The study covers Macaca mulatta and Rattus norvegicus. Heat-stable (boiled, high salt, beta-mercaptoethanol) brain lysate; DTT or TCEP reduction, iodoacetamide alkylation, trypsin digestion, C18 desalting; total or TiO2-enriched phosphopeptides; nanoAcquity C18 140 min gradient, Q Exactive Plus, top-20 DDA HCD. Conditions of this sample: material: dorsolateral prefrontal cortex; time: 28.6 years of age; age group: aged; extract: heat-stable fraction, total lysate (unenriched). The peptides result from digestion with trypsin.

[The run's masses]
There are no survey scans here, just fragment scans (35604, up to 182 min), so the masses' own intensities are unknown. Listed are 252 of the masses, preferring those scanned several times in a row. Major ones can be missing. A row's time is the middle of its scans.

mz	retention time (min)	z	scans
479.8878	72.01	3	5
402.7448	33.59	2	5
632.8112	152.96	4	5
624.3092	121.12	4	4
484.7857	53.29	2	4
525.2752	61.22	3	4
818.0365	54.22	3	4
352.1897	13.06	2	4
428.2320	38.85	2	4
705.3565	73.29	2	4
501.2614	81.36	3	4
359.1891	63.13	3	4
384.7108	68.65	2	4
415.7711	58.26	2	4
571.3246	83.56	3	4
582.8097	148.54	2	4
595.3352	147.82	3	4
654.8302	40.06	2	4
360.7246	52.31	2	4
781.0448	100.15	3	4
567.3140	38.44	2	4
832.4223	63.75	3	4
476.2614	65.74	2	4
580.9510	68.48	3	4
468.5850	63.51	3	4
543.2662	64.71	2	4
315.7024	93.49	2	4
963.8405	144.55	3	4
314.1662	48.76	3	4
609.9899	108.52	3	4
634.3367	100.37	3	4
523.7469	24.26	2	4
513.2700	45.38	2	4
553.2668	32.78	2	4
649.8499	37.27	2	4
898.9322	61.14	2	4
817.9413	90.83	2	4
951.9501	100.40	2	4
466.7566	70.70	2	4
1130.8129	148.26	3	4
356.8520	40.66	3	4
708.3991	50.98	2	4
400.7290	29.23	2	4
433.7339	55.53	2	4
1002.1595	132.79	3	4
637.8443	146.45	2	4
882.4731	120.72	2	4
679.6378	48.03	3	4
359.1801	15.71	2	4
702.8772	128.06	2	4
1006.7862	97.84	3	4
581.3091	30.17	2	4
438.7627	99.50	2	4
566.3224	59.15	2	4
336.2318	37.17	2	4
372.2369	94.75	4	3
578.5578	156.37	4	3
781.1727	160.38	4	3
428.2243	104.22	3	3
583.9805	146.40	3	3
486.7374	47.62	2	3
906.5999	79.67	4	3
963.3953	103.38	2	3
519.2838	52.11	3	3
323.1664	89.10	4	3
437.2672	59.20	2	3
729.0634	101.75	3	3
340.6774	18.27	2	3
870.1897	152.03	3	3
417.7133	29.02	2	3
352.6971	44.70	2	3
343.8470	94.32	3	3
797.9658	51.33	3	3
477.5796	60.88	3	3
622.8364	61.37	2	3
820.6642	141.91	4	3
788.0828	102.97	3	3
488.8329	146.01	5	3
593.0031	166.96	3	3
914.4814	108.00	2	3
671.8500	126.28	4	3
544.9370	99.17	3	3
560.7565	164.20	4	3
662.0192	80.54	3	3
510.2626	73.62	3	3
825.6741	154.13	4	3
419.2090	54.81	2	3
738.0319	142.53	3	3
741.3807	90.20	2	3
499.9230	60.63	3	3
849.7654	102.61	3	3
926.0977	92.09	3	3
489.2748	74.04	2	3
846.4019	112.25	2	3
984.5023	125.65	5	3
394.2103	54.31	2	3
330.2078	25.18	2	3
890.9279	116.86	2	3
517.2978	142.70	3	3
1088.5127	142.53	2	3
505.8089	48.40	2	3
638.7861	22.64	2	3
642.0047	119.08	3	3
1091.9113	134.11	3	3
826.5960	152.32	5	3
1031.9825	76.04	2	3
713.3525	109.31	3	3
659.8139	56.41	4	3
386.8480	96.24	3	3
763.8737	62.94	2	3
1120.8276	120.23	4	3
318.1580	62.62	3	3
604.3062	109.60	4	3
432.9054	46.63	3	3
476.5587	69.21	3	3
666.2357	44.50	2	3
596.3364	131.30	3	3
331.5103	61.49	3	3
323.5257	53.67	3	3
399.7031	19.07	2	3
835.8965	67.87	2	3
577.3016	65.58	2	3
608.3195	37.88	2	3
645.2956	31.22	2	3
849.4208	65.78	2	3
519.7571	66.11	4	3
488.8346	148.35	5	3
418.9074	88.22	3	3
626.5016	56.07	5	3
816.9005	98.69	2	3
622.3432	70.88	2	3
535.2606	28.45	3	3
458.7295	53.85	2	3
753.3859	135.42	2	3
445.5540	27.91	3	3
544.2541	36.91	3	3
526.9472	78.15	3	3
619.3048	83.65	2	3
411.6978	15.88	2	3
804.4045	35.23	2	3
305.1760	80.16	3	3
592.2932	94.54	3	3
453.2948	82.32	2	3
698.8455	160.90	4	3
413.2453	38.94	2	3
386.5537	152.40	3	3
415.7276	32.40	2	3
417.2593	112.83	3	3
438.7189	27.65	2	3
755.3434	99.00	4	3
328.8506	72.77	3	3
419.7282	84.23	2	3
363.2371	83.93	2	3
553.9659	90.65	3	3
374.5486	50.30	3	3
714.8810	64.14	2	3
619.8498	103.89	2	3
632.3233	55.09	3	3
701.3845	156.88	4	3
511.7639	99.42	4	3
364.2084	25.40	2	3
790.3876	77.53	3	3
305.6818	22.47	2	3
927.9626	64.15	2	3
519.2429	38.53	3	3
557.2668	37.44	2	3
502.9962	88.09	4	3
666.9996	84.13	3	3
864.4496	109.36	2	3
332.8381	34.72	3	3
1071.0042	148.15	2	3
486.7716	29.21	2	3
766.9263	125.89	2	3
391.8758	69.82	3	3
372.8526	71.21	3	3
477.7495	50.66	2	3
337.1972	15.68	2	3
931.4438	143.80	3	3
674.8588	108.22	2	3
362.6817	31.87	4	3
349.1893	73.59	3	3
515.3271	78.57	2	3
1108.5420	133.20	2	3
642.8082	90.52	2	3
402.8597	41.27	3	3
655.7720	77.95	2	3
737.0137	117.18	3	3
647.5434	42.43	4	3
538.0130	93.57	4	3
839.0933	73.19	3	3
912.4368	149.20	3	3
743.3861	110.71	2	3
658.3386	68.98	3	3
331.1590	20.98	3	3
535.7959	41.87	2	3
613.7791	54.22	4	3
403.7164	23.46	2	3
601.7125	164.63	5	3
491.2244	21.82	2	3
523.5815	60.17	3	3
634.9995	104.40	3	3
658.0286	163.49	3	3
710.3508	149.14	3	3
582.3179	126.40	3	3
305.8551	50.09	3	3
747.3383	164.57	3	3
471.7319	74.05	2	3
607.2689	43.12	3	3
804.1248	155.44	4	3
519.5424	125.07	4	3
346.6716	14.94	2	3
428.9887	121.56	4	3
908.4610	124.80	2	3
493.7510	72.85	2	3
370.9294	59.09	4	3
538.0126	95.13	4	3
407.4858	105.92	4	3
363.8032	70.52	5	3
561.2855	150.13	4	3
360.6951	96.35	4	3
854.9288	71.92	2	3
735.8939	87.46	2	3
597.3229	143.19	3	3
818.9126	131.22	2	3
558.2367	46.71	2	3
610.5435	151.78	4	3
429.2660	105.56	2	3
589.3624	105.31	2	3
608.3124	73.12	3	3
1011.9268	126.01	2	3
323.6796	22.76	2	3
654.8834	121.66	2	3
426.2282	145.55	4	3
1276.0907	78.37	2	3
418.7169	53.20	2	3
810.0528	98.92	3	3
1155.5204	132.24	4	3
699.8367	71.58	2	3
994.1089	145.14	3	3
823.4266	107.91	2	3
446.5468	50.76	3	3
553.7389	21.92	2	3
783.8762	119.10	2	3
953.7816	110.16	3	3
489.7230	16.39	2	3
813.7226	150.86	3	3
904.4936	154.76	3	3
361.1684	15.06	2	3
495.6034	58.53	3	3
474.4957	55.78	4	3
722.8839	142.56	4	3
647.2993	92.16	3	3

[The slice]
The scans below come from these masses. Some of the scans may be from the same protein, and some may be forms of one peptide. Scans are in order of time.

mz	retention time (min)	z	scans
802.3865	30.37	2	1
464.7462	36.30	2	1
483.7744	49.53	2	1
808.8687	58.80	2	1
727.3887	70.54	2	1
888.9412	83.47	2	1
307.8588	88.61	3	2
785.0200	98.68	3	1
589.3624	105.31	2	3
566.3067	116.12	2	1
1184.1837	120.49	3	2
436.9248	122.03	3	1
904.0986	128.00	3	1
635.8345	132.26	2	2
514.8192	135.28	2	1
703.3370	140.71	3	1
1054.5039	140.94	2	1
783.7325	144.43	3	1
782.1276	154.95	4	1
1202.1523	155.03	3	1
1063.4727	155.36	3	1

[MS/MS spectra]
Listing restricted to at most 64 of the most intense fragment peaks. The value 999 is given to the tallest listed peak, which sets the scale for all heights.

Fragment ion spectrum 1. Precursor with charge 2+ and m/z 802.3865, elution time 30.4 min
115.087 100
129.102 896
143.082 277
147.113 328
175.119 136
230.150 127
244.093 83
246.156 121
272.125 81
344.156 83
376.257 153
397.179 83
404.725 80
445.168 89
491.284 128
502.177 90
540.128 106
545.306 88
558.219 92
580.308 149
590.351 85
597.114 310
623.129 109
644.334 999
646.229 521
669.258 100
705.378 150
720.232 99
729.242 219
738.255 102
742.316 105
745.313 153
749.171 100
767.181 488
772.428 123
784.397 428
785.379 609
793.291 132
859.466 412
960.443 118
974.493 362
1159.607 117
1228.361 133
Putative IDs: {"SNQN(+0.98)GKDSKPSSTPR": "75%", "SN(+0.98)QNGKDSKPSSTPR": "10%"}
Fragment annotation under the best match:
- y(1), 175.119
- y(6), 644.334
- y(7), 772.428
- y(8), 859.466
- y(9), 974.493
- y(11), 1159.607
- y(11)^2, 580.308
- b(4), 445.168
- b(7), 745.313
- b(9), 960.443
- int PSS, 272.125

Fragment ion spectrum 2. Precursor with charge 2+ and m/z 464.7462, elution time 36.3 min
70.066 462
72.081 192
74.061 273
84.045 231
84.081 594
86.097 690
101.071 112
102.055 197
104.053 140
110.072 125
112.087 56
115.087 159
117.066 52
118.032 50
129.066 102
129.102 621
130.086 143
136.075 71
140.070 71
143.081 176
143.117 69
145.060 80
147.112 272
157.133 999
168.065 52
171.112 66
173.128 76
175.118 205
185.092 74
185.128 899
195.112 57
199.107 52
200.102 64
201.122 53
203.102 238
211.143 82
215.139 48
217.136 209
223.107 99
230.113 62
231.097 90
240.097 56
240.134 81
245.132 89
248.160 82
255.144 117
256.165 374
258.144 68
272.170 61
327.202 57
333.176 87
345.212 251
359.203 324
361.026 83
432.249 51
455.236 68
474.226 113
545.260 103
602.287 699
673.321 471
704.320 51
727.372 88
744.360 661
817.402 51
Putative IDs: {"ALAAGADSPR": "99%"}
Fragment annotation:
- y(1), 175.118
- y(2), 272.170
- y(3), 359.203
- y(4), 474.226
- y(5), 545.260
- y(6), 602.287
- y(7), 673.321
- y(8), 744.360
- b(2), 185.128
- b(3), 256.165
- b(4), 327.202
- y(2)-NH3, 255.144
- a(2), 157.133
- int AG-CO, 101.071
- int AA-CO, 115.087
- int AG, 129.066
- int AA, 143.081
- int SP, 185.092
- int AAG, 200.102
- immonium P, 70.066
- immonium L/I, 86.097
- immonium R-NH3, 112.087

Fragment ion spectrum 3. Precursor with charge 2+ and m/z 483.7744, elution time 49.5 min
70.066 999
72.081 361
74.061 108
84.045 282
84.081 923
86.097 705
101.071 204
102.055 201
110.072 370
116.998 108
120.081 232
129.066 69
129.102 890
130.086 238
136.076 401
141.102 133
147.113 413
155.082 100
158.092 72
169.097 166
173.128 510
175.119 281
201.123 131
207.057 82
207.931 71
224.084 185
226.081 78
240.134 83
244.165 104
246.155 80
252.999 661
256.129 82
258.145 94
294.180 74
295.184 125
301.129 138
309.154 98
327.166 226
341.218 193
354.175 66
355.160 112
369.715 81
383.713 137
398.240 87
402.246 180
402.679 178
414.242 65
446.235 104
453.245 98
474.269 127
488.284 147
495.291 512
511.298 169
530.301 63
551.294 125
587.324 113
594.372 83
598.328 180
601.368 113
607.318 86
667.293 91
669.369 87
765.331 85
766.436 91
Putative IDs: {"SLPASPPAAR": "99%"}
Fragment annotation:
- y(1), 175.119
- y(2), 246.155
- y(4), 414.242
- y(5), 511.298
- y(6), 598.328
- y(7), 669.369
- y(8)^2, 383.713
- b(2), 201.123
- y(1)-NH3, 158.092
- a(2), 173.128
- int PAA, 240.134
- int PAS, 256.129
- immonium P, 70.066
- immonium L/I, 86.097

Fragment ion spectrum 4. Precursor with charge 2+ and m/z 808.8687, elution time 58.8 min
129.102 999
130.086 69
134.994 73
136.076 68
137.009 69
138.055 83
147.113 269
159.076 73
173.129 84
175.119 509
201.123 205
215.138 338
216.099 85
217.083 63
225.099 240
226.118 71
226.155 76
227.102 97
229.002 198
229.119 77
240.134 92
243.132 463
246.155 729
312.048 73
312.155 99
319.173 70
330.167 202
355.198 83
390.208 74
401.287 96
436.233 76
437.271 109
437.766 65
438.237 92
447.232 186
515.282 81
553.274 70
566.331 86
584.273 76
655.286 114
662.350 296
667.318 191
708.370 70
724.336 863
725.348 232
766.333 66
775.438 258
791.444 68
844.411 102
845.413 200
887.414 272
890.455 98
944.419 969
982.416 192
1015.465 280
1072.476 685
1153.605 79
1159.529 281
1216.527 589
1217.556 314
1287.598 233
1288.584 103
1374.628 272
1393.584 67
Putative IDs: {"LESAGSGAGYGGYGAGSR": "99%"}
Fragment annotation:
- y(1), 175.119
- y(3), 319.173
- y(4), 390.208
- y(5), 447.232
- y(7), 667.318
- y(8), 724.336
- y(9), 887.414
- y(10), 944.419
- y(11), 1015.465
- y(12), 1072.476
- y(13), 1159.529
- y(14), 1216.527
- y(16), 1374.628
- b(2), 243.132
- b(3), 330.167
- b(3)-H2O, 312.155
- b(7)-H2O, 584.273
- a(2), 215.138
- int SA, 159.076
- int SAG, 216.099
- int ES, 217.083
- immonium Y, 136.076

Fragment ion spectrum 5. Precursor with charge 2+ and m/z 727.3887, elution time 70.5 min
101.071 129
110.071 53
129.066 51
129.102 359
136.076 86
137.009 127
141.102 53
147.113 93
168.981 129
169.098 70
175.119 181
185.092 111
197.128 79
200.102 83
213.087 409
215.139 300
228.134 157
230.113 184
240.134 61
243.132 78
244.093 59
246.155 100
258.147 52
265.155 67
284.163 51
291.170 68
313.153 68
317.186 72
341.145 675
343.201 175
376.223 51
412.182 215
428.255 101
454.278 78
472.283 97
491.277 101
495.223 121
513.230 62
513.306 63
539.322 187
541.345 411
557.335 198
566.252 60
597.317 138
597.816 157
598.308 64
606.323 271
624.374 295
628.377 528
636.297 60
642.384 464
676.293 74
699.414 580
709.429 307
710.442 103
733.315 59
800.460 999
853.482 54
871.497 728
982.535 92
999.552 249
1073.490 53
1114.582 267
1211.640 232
Putative IDs: {"ELPDQATASPVVAR": "99%"}
Fragment annotation:
- y(1), 175.119
- y(2), 246.155
- y(5), 541.345
- y(6), 628.377
- y(7), 699.414
- y(8), 800.460
- y(9), 871.497
- y(10), 999.552
- y(11), 1114.582
- y(12), 1211.640
- y(12)^2, 606.323
- b(2), 243.132
- y(9)-H2O, 853.482
- y(10)-NH3, 982.535
- y(10)-H2O^2, 491.277
- y(12)-H2O^2, 597.317
- b(6)-H2O, 636.297
- a(2), 215.139
- int SP, 185.092
- int PV, 197.128
- int QA, 200.102
- int PD, 213.087
- int DQ, 244.093
- int PDQ, 341.145
- int PDQA, 412.182
- int PDQAT, 513.230
- immonium Q, 101.071
- y(12)-H2O^2+i, 597.816

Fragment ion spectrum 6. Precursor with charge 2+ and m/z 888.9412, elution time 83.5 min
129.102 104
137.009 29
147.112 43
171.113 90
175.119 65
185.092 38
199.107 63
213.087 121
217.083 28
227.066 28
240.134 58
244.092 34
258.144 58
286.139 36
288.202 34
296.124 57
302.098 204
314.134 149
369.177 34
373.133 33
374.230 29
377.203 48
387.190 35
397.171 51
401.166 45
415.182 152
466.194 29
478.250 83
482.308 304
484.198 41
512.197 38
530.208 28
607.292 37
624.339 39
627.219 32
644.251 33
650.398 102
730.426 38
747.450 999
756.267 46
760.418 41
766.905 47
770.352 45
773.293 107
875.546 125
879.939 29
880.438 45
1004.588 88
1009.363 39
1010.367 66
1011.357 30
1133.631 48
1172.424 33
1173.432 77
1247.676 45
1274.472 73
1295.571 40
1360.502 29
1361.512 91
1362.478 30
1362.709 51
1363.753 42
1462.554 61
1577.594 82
Putative IDs: {"(+42.01)-SDGLDNEEKPPAPPLR": "99%"}
Fragment annotation:
- y(1), 175.119
- y(2), 288.202
- y(4), 482.308
- y(6), 650.398
- y(7), 747.450
- y(8), 875.546
- y(9), 1004.588
- y(10), 1133.631
- y(11), 1247.676
- y(11)^2, 624.339
- y(12), 1362.709
- y(14)^2, 766.905
- b(3), 302.098
- b(4), 415.182
- b(5), 530.208
- b(6), 644.251
- b(7), 773.293
- b(12), 1295.571
- y(7)-NH3, 730.426
- b(2)-H2O, 227.066
- b(4)-H2O, 397.171
- b(5)-H2O, 512.197
- b(6)-NH3, 627.219
- b(7)-NH3, 756.267
- a(2), 217.083
- prec-H2O^2, 879.939
- int GL, 171.113
- int EK-H2O, 240.134
- int NE, 244.092
- int EK, 258.144
- int DGL, 286.139
- int NEE, 373.133
- int DGLD, 401.166
- prec-H2O^2+i, 880.438

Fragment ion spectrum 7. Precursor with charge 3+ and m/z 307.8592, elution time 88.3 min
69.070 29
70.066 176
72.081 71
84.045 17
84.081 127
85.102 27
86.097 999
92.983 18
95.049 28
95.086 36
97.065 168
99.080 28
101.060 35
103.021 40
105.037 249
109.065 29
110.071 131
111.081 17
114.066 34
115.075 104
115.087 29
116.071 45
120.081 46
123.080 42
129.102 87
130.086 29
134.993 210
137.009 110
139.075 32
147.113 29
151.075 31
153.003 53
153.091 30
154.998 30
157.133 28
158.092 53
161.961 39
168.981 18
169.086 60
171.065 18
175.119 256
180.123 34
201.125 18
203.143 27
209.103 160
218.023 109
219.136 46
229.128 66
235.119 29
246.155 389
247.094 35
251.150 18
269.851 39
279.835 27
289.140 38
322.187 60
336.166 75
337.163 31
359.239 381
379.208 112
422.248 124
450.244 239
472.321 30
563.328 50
Putative IDs: {"AHLGALLAR": "99%"}
Fragment annotation:
- y(1), 175.119
- y(2), 246.155
- y(3), 359.239
- y(3)^2, 180.123
- y(4), 472.321
- b(2), 209.103
- b(3), 322.187
- b(4), 379.208
- b(5), 450.244
- b(6), 563.328
- y(1)-NH3, 158.092
- y(2)-NH3, 229.128
- a(5), 422.248
- int HL, 251.150
- immonium L/I, 86.097
- immonium H, 110.071

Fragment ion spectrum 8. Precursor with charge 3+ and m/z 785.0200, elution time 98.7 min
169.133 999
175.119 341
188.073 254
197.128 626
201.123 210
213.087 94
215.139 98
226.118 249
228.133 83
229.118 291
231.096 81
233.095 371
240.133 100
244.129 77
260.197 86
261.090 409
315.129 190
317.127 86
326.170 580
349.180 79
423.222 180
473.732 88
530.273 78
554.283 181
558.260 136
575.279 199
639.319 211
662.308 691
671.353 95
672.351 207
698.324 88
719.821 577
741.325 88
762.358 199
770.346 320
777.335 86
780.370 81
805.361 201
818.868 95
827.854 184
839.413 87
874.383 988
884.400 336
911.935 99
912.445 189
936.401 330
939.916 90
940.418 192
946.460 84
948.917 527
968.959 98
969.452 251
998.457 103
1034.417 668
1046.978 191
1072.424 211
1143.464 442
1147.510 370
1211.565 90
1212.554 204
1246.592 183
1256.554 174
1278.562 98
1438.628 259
Putative IDs: {"MEPVELDTPGHLC(+57.02)PDSPESSR": "99%"}
Fragment annotation:
- y(1), 175.119
- y(3), 349.180
- y(5), 575.279
- y(6), 662.308
- y(7), 777.335
- y(8), 874.383
- y(9), 1034.417
- y(10), 1147.510
- y(13), 1438.628
- y(13)^2, 719.821
- y(14)^2, 770.346
- y(15)^2, 827.854
- y(16)^2, 884.400
- y(17)^2, 948.917
- y(18)^2, 998.457
- y(19)^2, 1046.978
- y(19)^3, 698.324
- b(2), 261.090
- y(5)-NH3, 558.260
- y(17)-H2O^2, 939.916
- y(17)-NH3^2, 940.418
- a(2), 233.095
- int PV-CO, 169.133
- int PV, 197.128
- int VE-CO, 201.123
- int PD, 213.087
- int VE, 229.118
- int EPV, 326.170
- int PVELD, 554.283

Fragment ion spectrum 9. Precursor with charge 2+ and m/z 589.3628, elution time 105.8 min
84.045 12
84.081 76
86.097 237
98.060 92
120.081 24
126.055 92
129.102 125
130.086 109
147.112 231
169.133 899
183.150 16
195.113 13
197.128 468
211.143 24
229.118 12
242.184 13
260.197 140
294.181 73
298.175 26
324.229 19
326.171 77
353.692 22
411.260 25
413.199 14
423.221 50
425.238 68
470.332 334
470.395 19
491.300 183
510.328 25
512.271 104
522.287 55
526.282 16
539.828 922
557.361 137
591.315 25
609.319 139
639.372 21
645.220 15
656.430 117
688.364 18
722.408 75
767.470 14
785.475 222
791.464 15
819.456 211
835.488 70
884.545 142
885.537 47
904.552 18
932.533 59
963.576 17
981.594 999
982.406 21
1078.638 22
Putative IDs: {"VPPVEVSPLIK": "99%"}
Fragment annotation:
- y(1), 147.112
- y(2), 260.197
- y(4), 470.332
- y(5), 557.361
- y(6), 656.430
- y(7), 785.475
- y(8), 884.545
- y(9), 981.594
- y(9)^2, 491.300
- y(10), 1078.638
- y(10)^2, 539.828
- b(2), 197.128
- b(3), 294.181
- b(5), 522.287
- y(1)-H2O, 129.102
- y(1)-NH3, 130.086
- y(2)-H2O, 242.184
- y(7)-H2O, 767.470
- y(9)-H2O, 963.576
- a(2), 169.133
- int PL-CO, 183.150
- int PP, 195.113
- int PL, 211.143
- int VE, 229.118
- int SPL, 298.175
- int PLI, 324.229
- int PVE, 326.171
- int SPLI, 411.260
- int EVSP, 413.199
- int PPVE, 423.221
- int PVEV, 425.238
- int PVEVS, 512.271
- int PPVEVS, 609.319
- immonium E-H2O, 84.045
- immonium K-NH3, 84.081
- immonium L/I, 86.097

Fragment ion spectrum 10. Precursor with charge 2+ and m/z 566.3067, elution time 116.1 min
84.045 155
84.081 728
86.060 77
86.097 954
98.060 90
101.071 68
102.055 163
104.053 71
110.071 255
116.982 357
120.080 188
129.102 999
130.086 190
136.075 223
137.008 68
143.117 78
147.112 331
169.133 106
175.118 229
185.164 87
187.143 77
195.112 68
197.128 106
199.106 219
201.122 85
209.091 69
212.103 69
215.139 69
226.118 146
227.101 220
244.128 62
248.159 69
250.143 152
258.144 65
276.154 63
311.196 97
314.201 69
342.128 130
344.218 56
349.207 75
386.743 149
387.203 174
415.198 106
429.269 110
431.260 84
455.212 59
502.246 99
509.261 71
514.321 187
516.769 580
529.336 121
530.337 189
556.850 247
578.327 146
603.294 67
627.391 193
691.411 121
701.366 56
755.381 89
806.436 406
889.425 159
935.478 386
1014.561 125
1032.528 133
Putative IDs: {"VPEDLFNGLK": "99%"}
Fragment annotation:
- y(1), 147.112
- y(4), 431.260
- y(5), 578.327
- y(6), 691.411
- y(7), 806.436
- y(8), 935.478
- y(9), 1032.528
- y(9)^2, 516.769
- b(2), 197.128
- y(1)-H2O, 129.102
- y(1)-NH3, 130.086
- a(2), 169.133
- int PED, 342.128
- int PEDL, 455.212
- immonium E-H2O, 84.045
- immonium K-NH3, 84.081
- immonium L/I, 86.097
- immonium E, 102.055
- immonium F, 120.080

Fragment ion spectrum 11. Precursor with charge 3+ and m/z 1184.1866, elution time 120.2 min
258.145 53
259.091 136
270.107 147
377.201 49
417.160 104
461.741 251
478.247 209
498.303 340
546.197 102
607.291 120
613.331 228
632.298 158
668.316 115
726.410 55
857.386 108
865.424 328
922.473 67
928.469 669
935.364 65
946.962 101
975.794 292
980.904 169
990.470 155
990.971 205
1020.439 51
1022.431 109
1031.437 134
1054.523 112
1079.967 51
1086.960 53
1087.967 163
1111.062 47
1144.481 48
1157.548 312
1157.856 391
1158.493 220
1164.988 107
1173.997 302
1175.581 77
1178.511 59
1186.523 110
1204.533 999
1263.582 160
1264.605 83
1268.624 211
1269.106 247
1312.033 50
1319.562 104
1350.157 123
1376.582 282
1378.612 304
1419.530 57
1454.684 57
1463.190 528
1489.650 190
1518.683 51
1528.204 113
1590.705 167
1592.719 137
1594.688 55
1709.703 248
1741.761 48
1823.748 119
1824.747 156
Putative IDs: {"AS(+79.97)EEEPEYGEEIKSYPGIQAPEDLEGERYR": "85%", "ASEEEPEY(+79.97)GEEIKSYPGIQAPEDLEGERYR": "5%"}
Fragment annotation under the best match:
- y(7), 922.473
- y(7)^2, 461.741
- y(10), 1263.582
- y(10)^2, 632.298
- y(15)^2, 865.424
- y(16)^2, 946.962
- y(17)^2, 990.470
- y(18)^2, 1054.523
- y(19)^2, 1111.062
- y(20)^2, 1175.581
- y(22)^2, 1268.624
- y(23)^2, 1350.157
- y(25)^2, 1463.190
- b(20)^2, 1144.481
- y(25)-NH3^2, 1454.684
- b(3)-H3PO4, 270.107
- prec-NH3^3, 1178.511
- y(17)^2+i, 990.971
Probably co-isolated: RLLDDISNGYDDSEDGGHTLGDPSYSYETTEK, charge 3, m/z 1183.85; its peaks: y(3) 377.201, y(4) 478.247, b(4) 498.303, y(5) 607.291, b(5) 613.331, b(6) 726.410, y(7) 857.386, y(10) 1204.533, y(11) 1319.562, y(12) 1376.582, y(14) 1590.705

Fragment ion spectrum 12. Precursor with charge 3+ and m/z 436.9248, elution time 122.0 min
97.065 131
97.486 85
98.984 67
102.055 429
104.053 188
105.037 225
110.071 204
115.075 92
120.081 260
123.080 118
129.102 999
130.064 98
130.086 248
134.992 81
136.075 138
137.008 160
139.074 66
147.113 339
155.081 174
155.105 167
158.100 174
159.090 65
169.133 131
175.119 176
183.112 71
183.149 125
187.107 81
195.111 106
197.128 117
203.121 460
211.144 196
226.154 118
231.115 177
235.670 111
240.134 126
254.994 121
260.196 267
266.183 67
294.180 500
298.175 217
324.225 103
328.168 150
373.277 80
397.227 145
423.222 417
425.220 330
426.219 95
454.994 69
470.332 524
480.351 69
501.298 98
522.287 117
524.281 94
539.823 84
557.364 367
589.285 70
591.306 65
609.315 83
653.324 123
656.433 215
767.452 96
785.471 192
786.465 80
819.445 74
Against scan 9, the neutral mass is about 131.04 Da heavier. Recurring here: scan 9's y(1), y(2), y(4), y(5), y(6), y(7) and y(10)^2. Moved by the same mass: that scan's b(2) to 328.168 (b(3) here), b(3) to 425.220 (b(4) here), b(5) to 653.324 (b(6) here).
Putative IDs: {"MVPPVEVSPLIK": "99%"}
Fragment annotation:
- y(1), 147.113
- y(2), 260.196
- y(3), 373.277
- y(4), 470.332
- y(4)^2, 235.670
- y(5), 557.364
- y(6), 656.433
- y(7), 785.471
- y(10)^2, 539.823
- b(2), 231.115
- b(3), 328.168
- b(4), 425.220
- b(6), 653.324
- y(1)-H2O, 129.102
- y(1)-NH3, 130.086
- a(2), 203.121
- a(4), 397.227
- int VPP, 294.180
- int SPL, 298.175
- int PLI, 324.225
- int PPVE, 423.222
- int PPVEV, 522.287
- immonium E, 102.055
- immonium M, 104.053

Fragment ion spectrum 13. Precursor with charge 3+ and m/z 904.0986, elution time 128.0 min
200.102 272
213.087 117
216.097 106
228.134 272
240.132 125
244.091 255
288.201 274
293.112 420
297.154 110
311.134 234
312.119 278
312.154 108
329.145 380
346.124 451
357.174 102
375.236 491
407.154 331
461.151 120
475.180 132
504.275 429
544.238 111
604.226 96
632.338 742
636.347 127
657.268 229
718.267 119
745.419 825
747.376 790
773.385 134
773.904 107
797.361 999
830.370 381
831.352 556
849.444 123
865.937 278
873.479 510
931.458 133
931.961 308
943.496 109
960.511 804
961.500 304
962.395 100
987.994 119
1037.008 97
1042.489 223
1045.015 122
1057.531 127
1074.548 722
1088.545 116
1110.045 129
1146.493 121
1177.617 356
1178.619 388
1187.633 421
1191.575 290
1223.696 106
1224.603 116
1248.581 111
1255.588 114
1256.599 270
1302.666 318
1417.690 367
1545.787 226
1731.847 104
Putative IDs: {"QAEYENLMGQKDDLNSQLQESLR picked at isotope +1": "90%"}
Fragment annotation:
- y(2), 288.201
- y(3), 375.236
- y(4), 504.275
- y(5), 632.338
- y(6), 745.419
- y(7), 873.479
- y(8), 960.511
- y(9), 1074.548
- y(10), 1187.633
- y(11), 1302.666
- y(12), 1417.690
- y(13), 1545.787
- y(13)^2, 773.385
- y(15)^2, 865.937
- y(16)^2, 931.458
- y(17)^2, 987.994
- y(18)^2, 1045.015
- y(21)^2, 1255.588
- b(2), 200.102
- b(3), 329.145
- y(8)-NH3, 943.496
- y(9)-NH3, 1057.531
- b(3)-H2O, 311.134
- b(3)-NH3, 312.119
- b(4)-NH3, 475.180
- b(5)-NH3, 604.226
- b(6)-NH3, 718.267
- b(7)-H2O, 830.370
- b(7)-NH3, 831.352
- b(8)-NH3, 962.395
- b(10)-H2O, 1146.493
- int SQ, 216.097
- int NL, 228.134
- int EN, 244.091
- int EY, 293.112
- int ENL, 357.174
- int YEN, 407.154
- y(16)^2+i, 931.961

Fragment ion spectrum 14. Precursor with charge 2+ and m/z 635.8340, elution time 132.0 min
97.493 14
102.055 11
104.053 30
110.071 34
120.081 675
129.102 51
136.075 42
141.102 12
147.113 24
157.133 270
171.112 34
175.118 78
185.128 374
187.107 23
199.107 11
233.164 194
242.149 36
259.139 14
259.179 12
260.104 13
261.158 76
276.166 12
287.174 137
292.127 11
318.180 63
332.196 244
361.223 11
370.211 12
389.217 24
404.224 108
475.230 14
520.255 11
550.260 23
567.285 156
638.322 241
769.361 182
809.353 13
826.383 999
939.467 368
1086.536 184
Putative IDs: {"ALFLGMAYGATR": "99%"}
Fragment annotation:
- y(1), 175.118
- y(2), 276.166
- y(4), 404.224
- y(5), 567.285
- y(6), 638.322
- y(7), 769.361
- y(8), 826.383
- y(9), 939.467
- y(10), 1086.536
- b(2), 185.128
- b(3), 332.196
- y(2)-NH3, 259.139
- y(5)-NH3, 550.260
- y(8)-NH3, 809.353
- a(2), 157.133
- int LG, 171.112
- int LF-CO, 233.164
- int GMA, 260.104
- int LF, 261.158
- int AYG, 292.127
- int FLG, 318.180
- immonium M, 104.053
- immonium F, 120.081
- immonium Y, 136.075

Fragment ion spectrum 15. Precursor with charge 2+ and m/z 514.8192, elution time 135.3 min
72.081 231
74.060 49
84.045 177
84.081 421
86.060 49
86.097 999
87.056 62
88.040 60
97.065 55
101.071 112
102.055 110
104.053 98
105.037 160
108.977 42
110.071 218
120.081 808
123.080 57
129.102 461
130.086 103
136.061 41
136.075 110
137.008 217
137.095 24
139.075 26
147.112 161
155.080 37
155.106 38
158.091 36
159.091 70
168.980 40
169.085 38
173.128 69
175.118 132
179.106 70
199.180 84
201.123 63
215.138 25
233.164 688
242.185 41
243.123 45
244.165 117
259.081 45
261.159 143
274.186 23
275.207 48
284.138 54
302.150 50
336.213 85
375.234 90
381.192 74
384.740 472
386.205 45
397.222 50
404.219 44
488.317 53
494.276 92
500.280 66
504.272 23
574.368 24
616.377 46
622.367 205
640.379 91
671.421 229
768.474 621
Putative IDs: {"FLPPWLKK": "85%", "FIPPWLKK": "10%"}
Fragment annotation under the best match:
- y(1), 147.112
- y(2), 275.207
- y(4), 574.368
- y(5), 671.421
- y(5)^2, 336.213
- y(6), 768.474
- y(6)^2, 384.740
- b(2), 261.159
- y(1)-H2O, 129.102
- y(1)-NH3, 130.086
- a(2), 233.164
- int LK, 242.185
- int PW, 284.138
- int PPW, 381.192
- int PWL, 397.222
- int LPPW, 494.276
- int PPWLK, 622.367
- immonium K-NH3, 84.081
- immonium L/I, 86.097
- immonium F, 120.081
- immonium W, 159.091

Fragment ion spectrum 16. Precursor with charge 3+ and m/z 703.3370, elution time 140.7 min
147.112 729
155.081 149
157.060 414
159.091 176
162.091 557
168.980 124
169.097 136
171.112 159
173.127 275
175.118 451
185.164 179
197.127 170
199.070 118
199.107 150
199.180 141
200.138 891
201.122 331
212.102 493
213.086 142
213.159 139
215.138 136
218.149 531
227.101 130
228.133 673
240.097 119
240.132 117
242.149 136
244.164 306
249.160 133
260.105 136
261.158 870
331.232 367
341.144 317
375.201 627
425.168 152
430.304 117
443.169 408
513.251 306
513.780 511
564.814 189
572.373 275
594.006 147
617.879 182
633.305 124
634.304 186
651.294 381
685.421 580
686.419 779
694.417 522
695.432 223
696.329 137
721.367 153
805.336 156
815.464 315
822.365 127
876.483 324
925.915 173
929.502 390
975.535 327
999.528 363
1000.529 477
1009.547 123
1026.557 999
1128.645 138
Putative IDs: {"NLFMQMGMEPNENAAVIAK": "99%"}
Fragment annotation:
- y(1), 147.112
- y(2), 218.149
- y(3), 331.232
- y(4), 430.304
- y(6), 572.373
- y(7), 686.419
- y(8), 815.464
- y(9), 929.502
- y(10), 1026.557
- y(10)^2, 513.780
- b(2), 228.133
- b(3), 375.201
- b(5), 634.304
- b(7), 822.365
- y(2)-NH3, 201.122
- b(7)-NH3, 805.336
- a(2), 200.138
- int AV, 171.112
- int VI-CO, 185.164
- int EP-CO, 199.107
- int PN, 212.102
- int VI, 213.159
- int EP, 227.101
- int AAV, 242.149
- int MQ, 260.105
- int LF, 261.158
- int EPN, 341.144

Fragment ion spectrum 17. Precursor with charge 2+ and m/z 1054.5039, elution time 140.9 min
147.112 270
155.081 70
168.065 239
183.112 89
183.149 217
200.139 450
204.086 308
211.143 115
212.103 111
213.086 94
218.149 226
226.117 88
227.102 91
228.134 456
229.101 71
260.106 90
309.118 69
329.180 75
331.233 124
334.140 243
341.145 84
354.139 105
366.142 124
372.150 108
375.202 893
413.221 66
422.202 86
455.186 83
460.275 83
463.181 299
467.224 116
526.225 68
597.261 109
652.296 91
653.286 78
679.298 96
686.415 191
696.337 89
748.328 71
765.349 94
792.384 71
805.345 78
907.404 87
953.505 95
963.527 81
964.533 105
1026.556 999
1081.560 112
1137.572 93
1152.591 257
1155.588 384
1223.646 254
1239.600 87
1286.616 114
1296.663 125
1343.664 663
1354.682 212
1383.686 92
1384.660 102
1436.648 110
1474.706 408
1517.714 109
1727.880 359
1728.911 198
Same neutral mass as scan 16, in a different charge state and at about the same time. Recurring here: scan 16's b(2), b(3), y(1), y(2), y(3), y(7) and y(10).
Putative IDs: {"NLFMQMGMEPNENAAVIAK": "99%"}
Fragment annotation:
- y(1), 147.112
- y(2), 218.149
- y(3), 331.233
- y(7), 686.415
- y(10), 1026.556
- y(11), 1155.588
- y(12), 1286.616
- y(13), 1343.664
- y(14), 1474.706
- b(2), 228.134
- b(3), 375.202
- b(6), 765.349
- y(11)-H2O, 1137.572
- b(7)-NH3, 805.345
- a(2), 200.139
- int PN, 212.103
- int EP, 227.102
- int MQ, 260.106
- int EPN, 341.145
- int PNEN, 455.186
- int PNENA, 526.225
- int PNENAA, 597.261

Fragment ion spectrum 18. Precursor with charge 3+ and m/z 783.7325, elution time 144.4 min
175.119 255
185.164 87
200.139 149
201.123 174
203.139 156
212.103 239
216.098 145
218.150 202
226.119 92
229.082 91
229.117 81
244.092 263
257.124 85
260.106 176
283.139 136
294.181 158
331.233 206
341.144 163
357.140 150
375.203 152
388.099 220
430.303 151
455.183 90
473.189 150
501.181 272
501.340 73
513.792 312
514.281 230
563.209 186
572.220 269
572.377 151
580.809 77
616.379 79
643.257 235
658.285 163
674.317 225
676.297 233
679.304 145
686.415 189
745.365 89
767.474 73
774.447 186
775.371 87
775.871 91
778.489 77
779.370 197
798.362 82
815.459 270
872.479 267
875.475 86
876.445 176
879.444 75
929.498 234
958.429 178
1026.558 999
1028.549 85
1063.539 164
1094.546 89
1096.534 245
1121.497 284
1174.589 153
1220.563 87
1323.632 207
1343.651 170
Against scan 17, this peptide measures about 241.18 Da heavier. Recurring here: that scan's y(2), y(3), y(7), y(10) and y(13). Shifted by that mass: scan 17's b(3) to 616.379 (b(5) here).
Putative IDs: {"IKNLFMQMGMEPNENAAVIAK": "99%"}
Fragment annotation:
- y(2), 218.150
- y(3), 331.233
- y(4), 430.303
- y(5), 501.340
- y(6), 572.377
- y(7), 686.415
- y(8), 815.459
- y(9), 929.498
- y(10), 1026.558
- y(10)^2, 513.792
- y(13), 1343.651
- b(5), 616.379
- b(7), 875.475
- b(9), 1063.539
- b(11), 1323.632
- y(2)-H2O, 200.139
- y(2)-NH3, 201.123
- int NAA, 257.124
- int EPN, 341.144
- int NLF, 375.203

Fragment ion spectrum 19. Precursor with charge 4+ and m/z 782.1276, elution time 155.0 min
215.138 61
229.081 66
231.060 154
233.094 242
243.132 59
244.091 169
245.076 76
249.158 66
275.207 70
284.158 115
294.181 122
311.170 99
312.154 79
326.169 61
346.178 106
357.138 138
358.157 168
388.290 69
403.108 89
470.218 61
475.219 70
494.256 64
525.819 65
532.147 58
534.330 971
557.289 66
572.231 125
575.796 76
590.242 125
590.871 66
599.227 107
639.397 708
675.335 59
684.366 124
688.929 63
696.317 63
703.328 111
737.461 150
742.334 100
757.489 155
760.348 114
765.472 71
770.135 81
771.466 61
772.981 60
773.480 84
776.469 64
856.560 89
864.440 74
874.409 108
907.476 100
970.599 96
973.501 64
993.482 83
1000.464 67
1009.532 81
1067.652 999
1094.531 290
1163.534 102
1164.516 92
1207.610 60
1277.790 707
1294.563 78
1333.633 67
Putative IDs: {"TMLEDLGMDDEGDDDPVPLPNVNAAILKK": "99%"}
Fragment annotation:
- y(2), 275.207
- y(3), 388.290
- y(7), 757.489
- y(8), 856.560
- y(9), 970.599
- y(10), 1067.652
- y(10)^2, 534.330
- y(11)^2, 590.871
- y(12), 1277.790
- y(12)^2, 639.397
- y(13)^2, 688.929
- y(14)^2, 737.461
- b(2), 233.094
- b(3), 346.178
- b(4), 475.219
- b(5), 590.242
- b(6), 703.328
- b(7), 760.348
- y(10)-NH3^2, 525.819
- b(5)-H2O, 572.231
- b(7)-H2O, 742.334
- a(6), 675.335
- int LE-CO, 215.138
- int DD, 231.060
- int LE, 243.132
- int ED, 245.076
- int PVP, 294.181
- int PNV, 311.170
- int DPV, 312.154
- int LED, 358.157
- int GDDD, 403.108

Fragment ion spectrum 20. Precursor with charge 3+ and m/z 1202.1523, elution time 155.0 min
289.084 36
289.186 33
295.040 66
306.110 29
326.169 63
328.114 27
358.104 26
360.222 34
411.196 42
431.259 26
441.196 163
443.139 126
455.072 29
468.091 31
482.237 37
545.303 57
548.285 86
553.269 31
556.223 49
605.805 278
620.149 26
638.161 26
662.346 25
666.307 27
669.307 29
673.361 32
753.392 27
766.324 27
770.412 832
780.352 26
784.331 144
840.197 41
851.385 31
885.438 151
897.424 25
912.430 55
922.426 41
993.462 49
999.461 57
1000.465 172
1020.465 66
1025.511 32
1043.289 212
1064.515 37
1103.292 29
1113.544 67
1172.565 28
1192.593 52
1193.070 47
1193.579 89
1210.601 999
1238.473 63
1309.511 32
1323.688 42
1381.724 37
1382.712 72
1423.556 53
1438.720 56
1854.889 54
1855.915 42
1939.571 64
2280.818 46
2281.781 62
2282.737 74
Putative IDs: unassigned

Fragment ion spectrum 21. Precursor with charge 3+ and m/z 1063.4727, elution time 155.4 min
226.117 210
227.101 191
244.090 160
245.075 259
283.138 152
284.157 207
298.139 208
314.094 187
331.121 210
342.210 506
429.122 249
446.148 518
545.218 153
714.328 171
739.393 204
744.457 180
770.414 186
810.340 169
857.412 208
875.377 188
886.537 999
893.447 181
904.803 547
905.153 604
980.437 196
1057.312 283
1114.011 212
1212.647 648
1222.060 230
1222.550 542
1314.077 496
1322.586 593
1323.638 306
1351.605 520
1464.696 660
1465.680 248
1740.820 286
Putative IDs: {"SNEDVNSSELDEEYLIELEKNMSDEEK": "90%"}
Fragment annotation:
- y(8), 980.437
- y(10), 1222.550
- y(11), 1351.605
- y(12), 1464.696
- y(14), 1740.820
- y(18)^2, 1114.011
- y(20)^2, 1222.060
- y(22)^2, 1322.586
- b(3), 331.121
- b(4), 446.148
- b(5), 545.218
- y(22)-NH3^2, 1314.077
- b(3)-NH3, 314.094
- b(4)-NH3, 429.122
- int NE, 244.090
- int ED, 245.075

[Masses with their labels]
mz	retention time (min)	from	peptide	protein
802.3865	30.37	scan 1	SNQN(+0.98)GKDSKPSSTPR (site uncertain)	NPM1
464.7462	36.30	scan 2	ALAAGADSPR	TBC1D10B
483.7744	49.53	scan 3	SLPASPPAAR	SHANK1
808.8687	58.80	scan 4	LESAGSGAGYGGYGAGSR	SHANK1
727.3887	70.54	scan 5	ELPDQATASPVVAR	WDR44
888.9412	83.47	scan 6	(+42.01)-SDGLDNEEKPPAPPLR	Serine/threonine-protein kinase PAK 3 (A0A8J8YBR7)
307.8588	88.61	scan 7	AHLGALLAR	CCK
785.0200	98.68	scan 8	MEPVELDTPGHLC(+57.02)PDSPESSR	ANKRD34A
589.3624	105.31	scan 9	VPPVEVSPLIK	ATP5ME
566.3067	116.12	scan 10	VPEDLFNGLK	TTC1
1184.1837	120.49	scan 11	AS(+79.97)EEEPEYGEEIKSYPGIQAPEDLEGERYR (site uncertain)	CHGB
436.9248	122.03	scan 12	MVPPVEVSPLIK	ATP5ME
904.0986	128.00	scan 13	QAEYENLMGQKDDLNSQLQESLR picked at isotope +1	GRIP1-associated protein 1 (A0A8J8YEX6)
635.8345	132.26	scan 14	ALFLGMAYGATR	ATP5ME
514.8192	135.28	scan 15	FLPPWLKK	EPB41L2
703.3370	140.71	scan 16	NLFMQMGMEPNENAAVIAK	PPP1R9A
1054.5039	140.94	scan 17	NLFMQMGMEPNENAAVIAK	PPP1R9A
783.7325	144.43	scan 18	IKNLFMQMGMEPNENAAVIAK	PPP1R9A
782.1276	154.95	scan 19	TMLEDLGMDDEGDDDPVPLPNVNAAILKK	Skp1
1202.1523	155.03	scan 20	no label	-
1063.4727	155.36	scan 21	SNEDVNSSELDEEYLIELEKNMSDEEK	TTC1

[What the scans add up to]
- Scans 3 and 4: 2 peptides of SH3 and multiple ankyrin repeat domains protein 1 (SHANK1, F7HHF0). These scans cover residues 1303-1320 and 1434-1443 of its 2163 residues.
- Scans 9, 12 and 14: 3 peptides of ATP synthase F(0) complex subunit e, mitochondrial (ATP5ME, A0A5F7ZD46). These scans cover residues 151-162 and 168-179 of its 221 residues.
- Scans 10 and 21: 2 peptides of Tetratricopeptide repeat protein 1 (TTC1, A0A1D5QJN7). These scans cover residues 10-19 and 83-109 of its 302 residues.
- Scans 16, 17 and 18: 2 peptides of Neurabin-1 (PPP1R9A, F7H7K4). These scans cover residues 66-86 of its 1371 residues.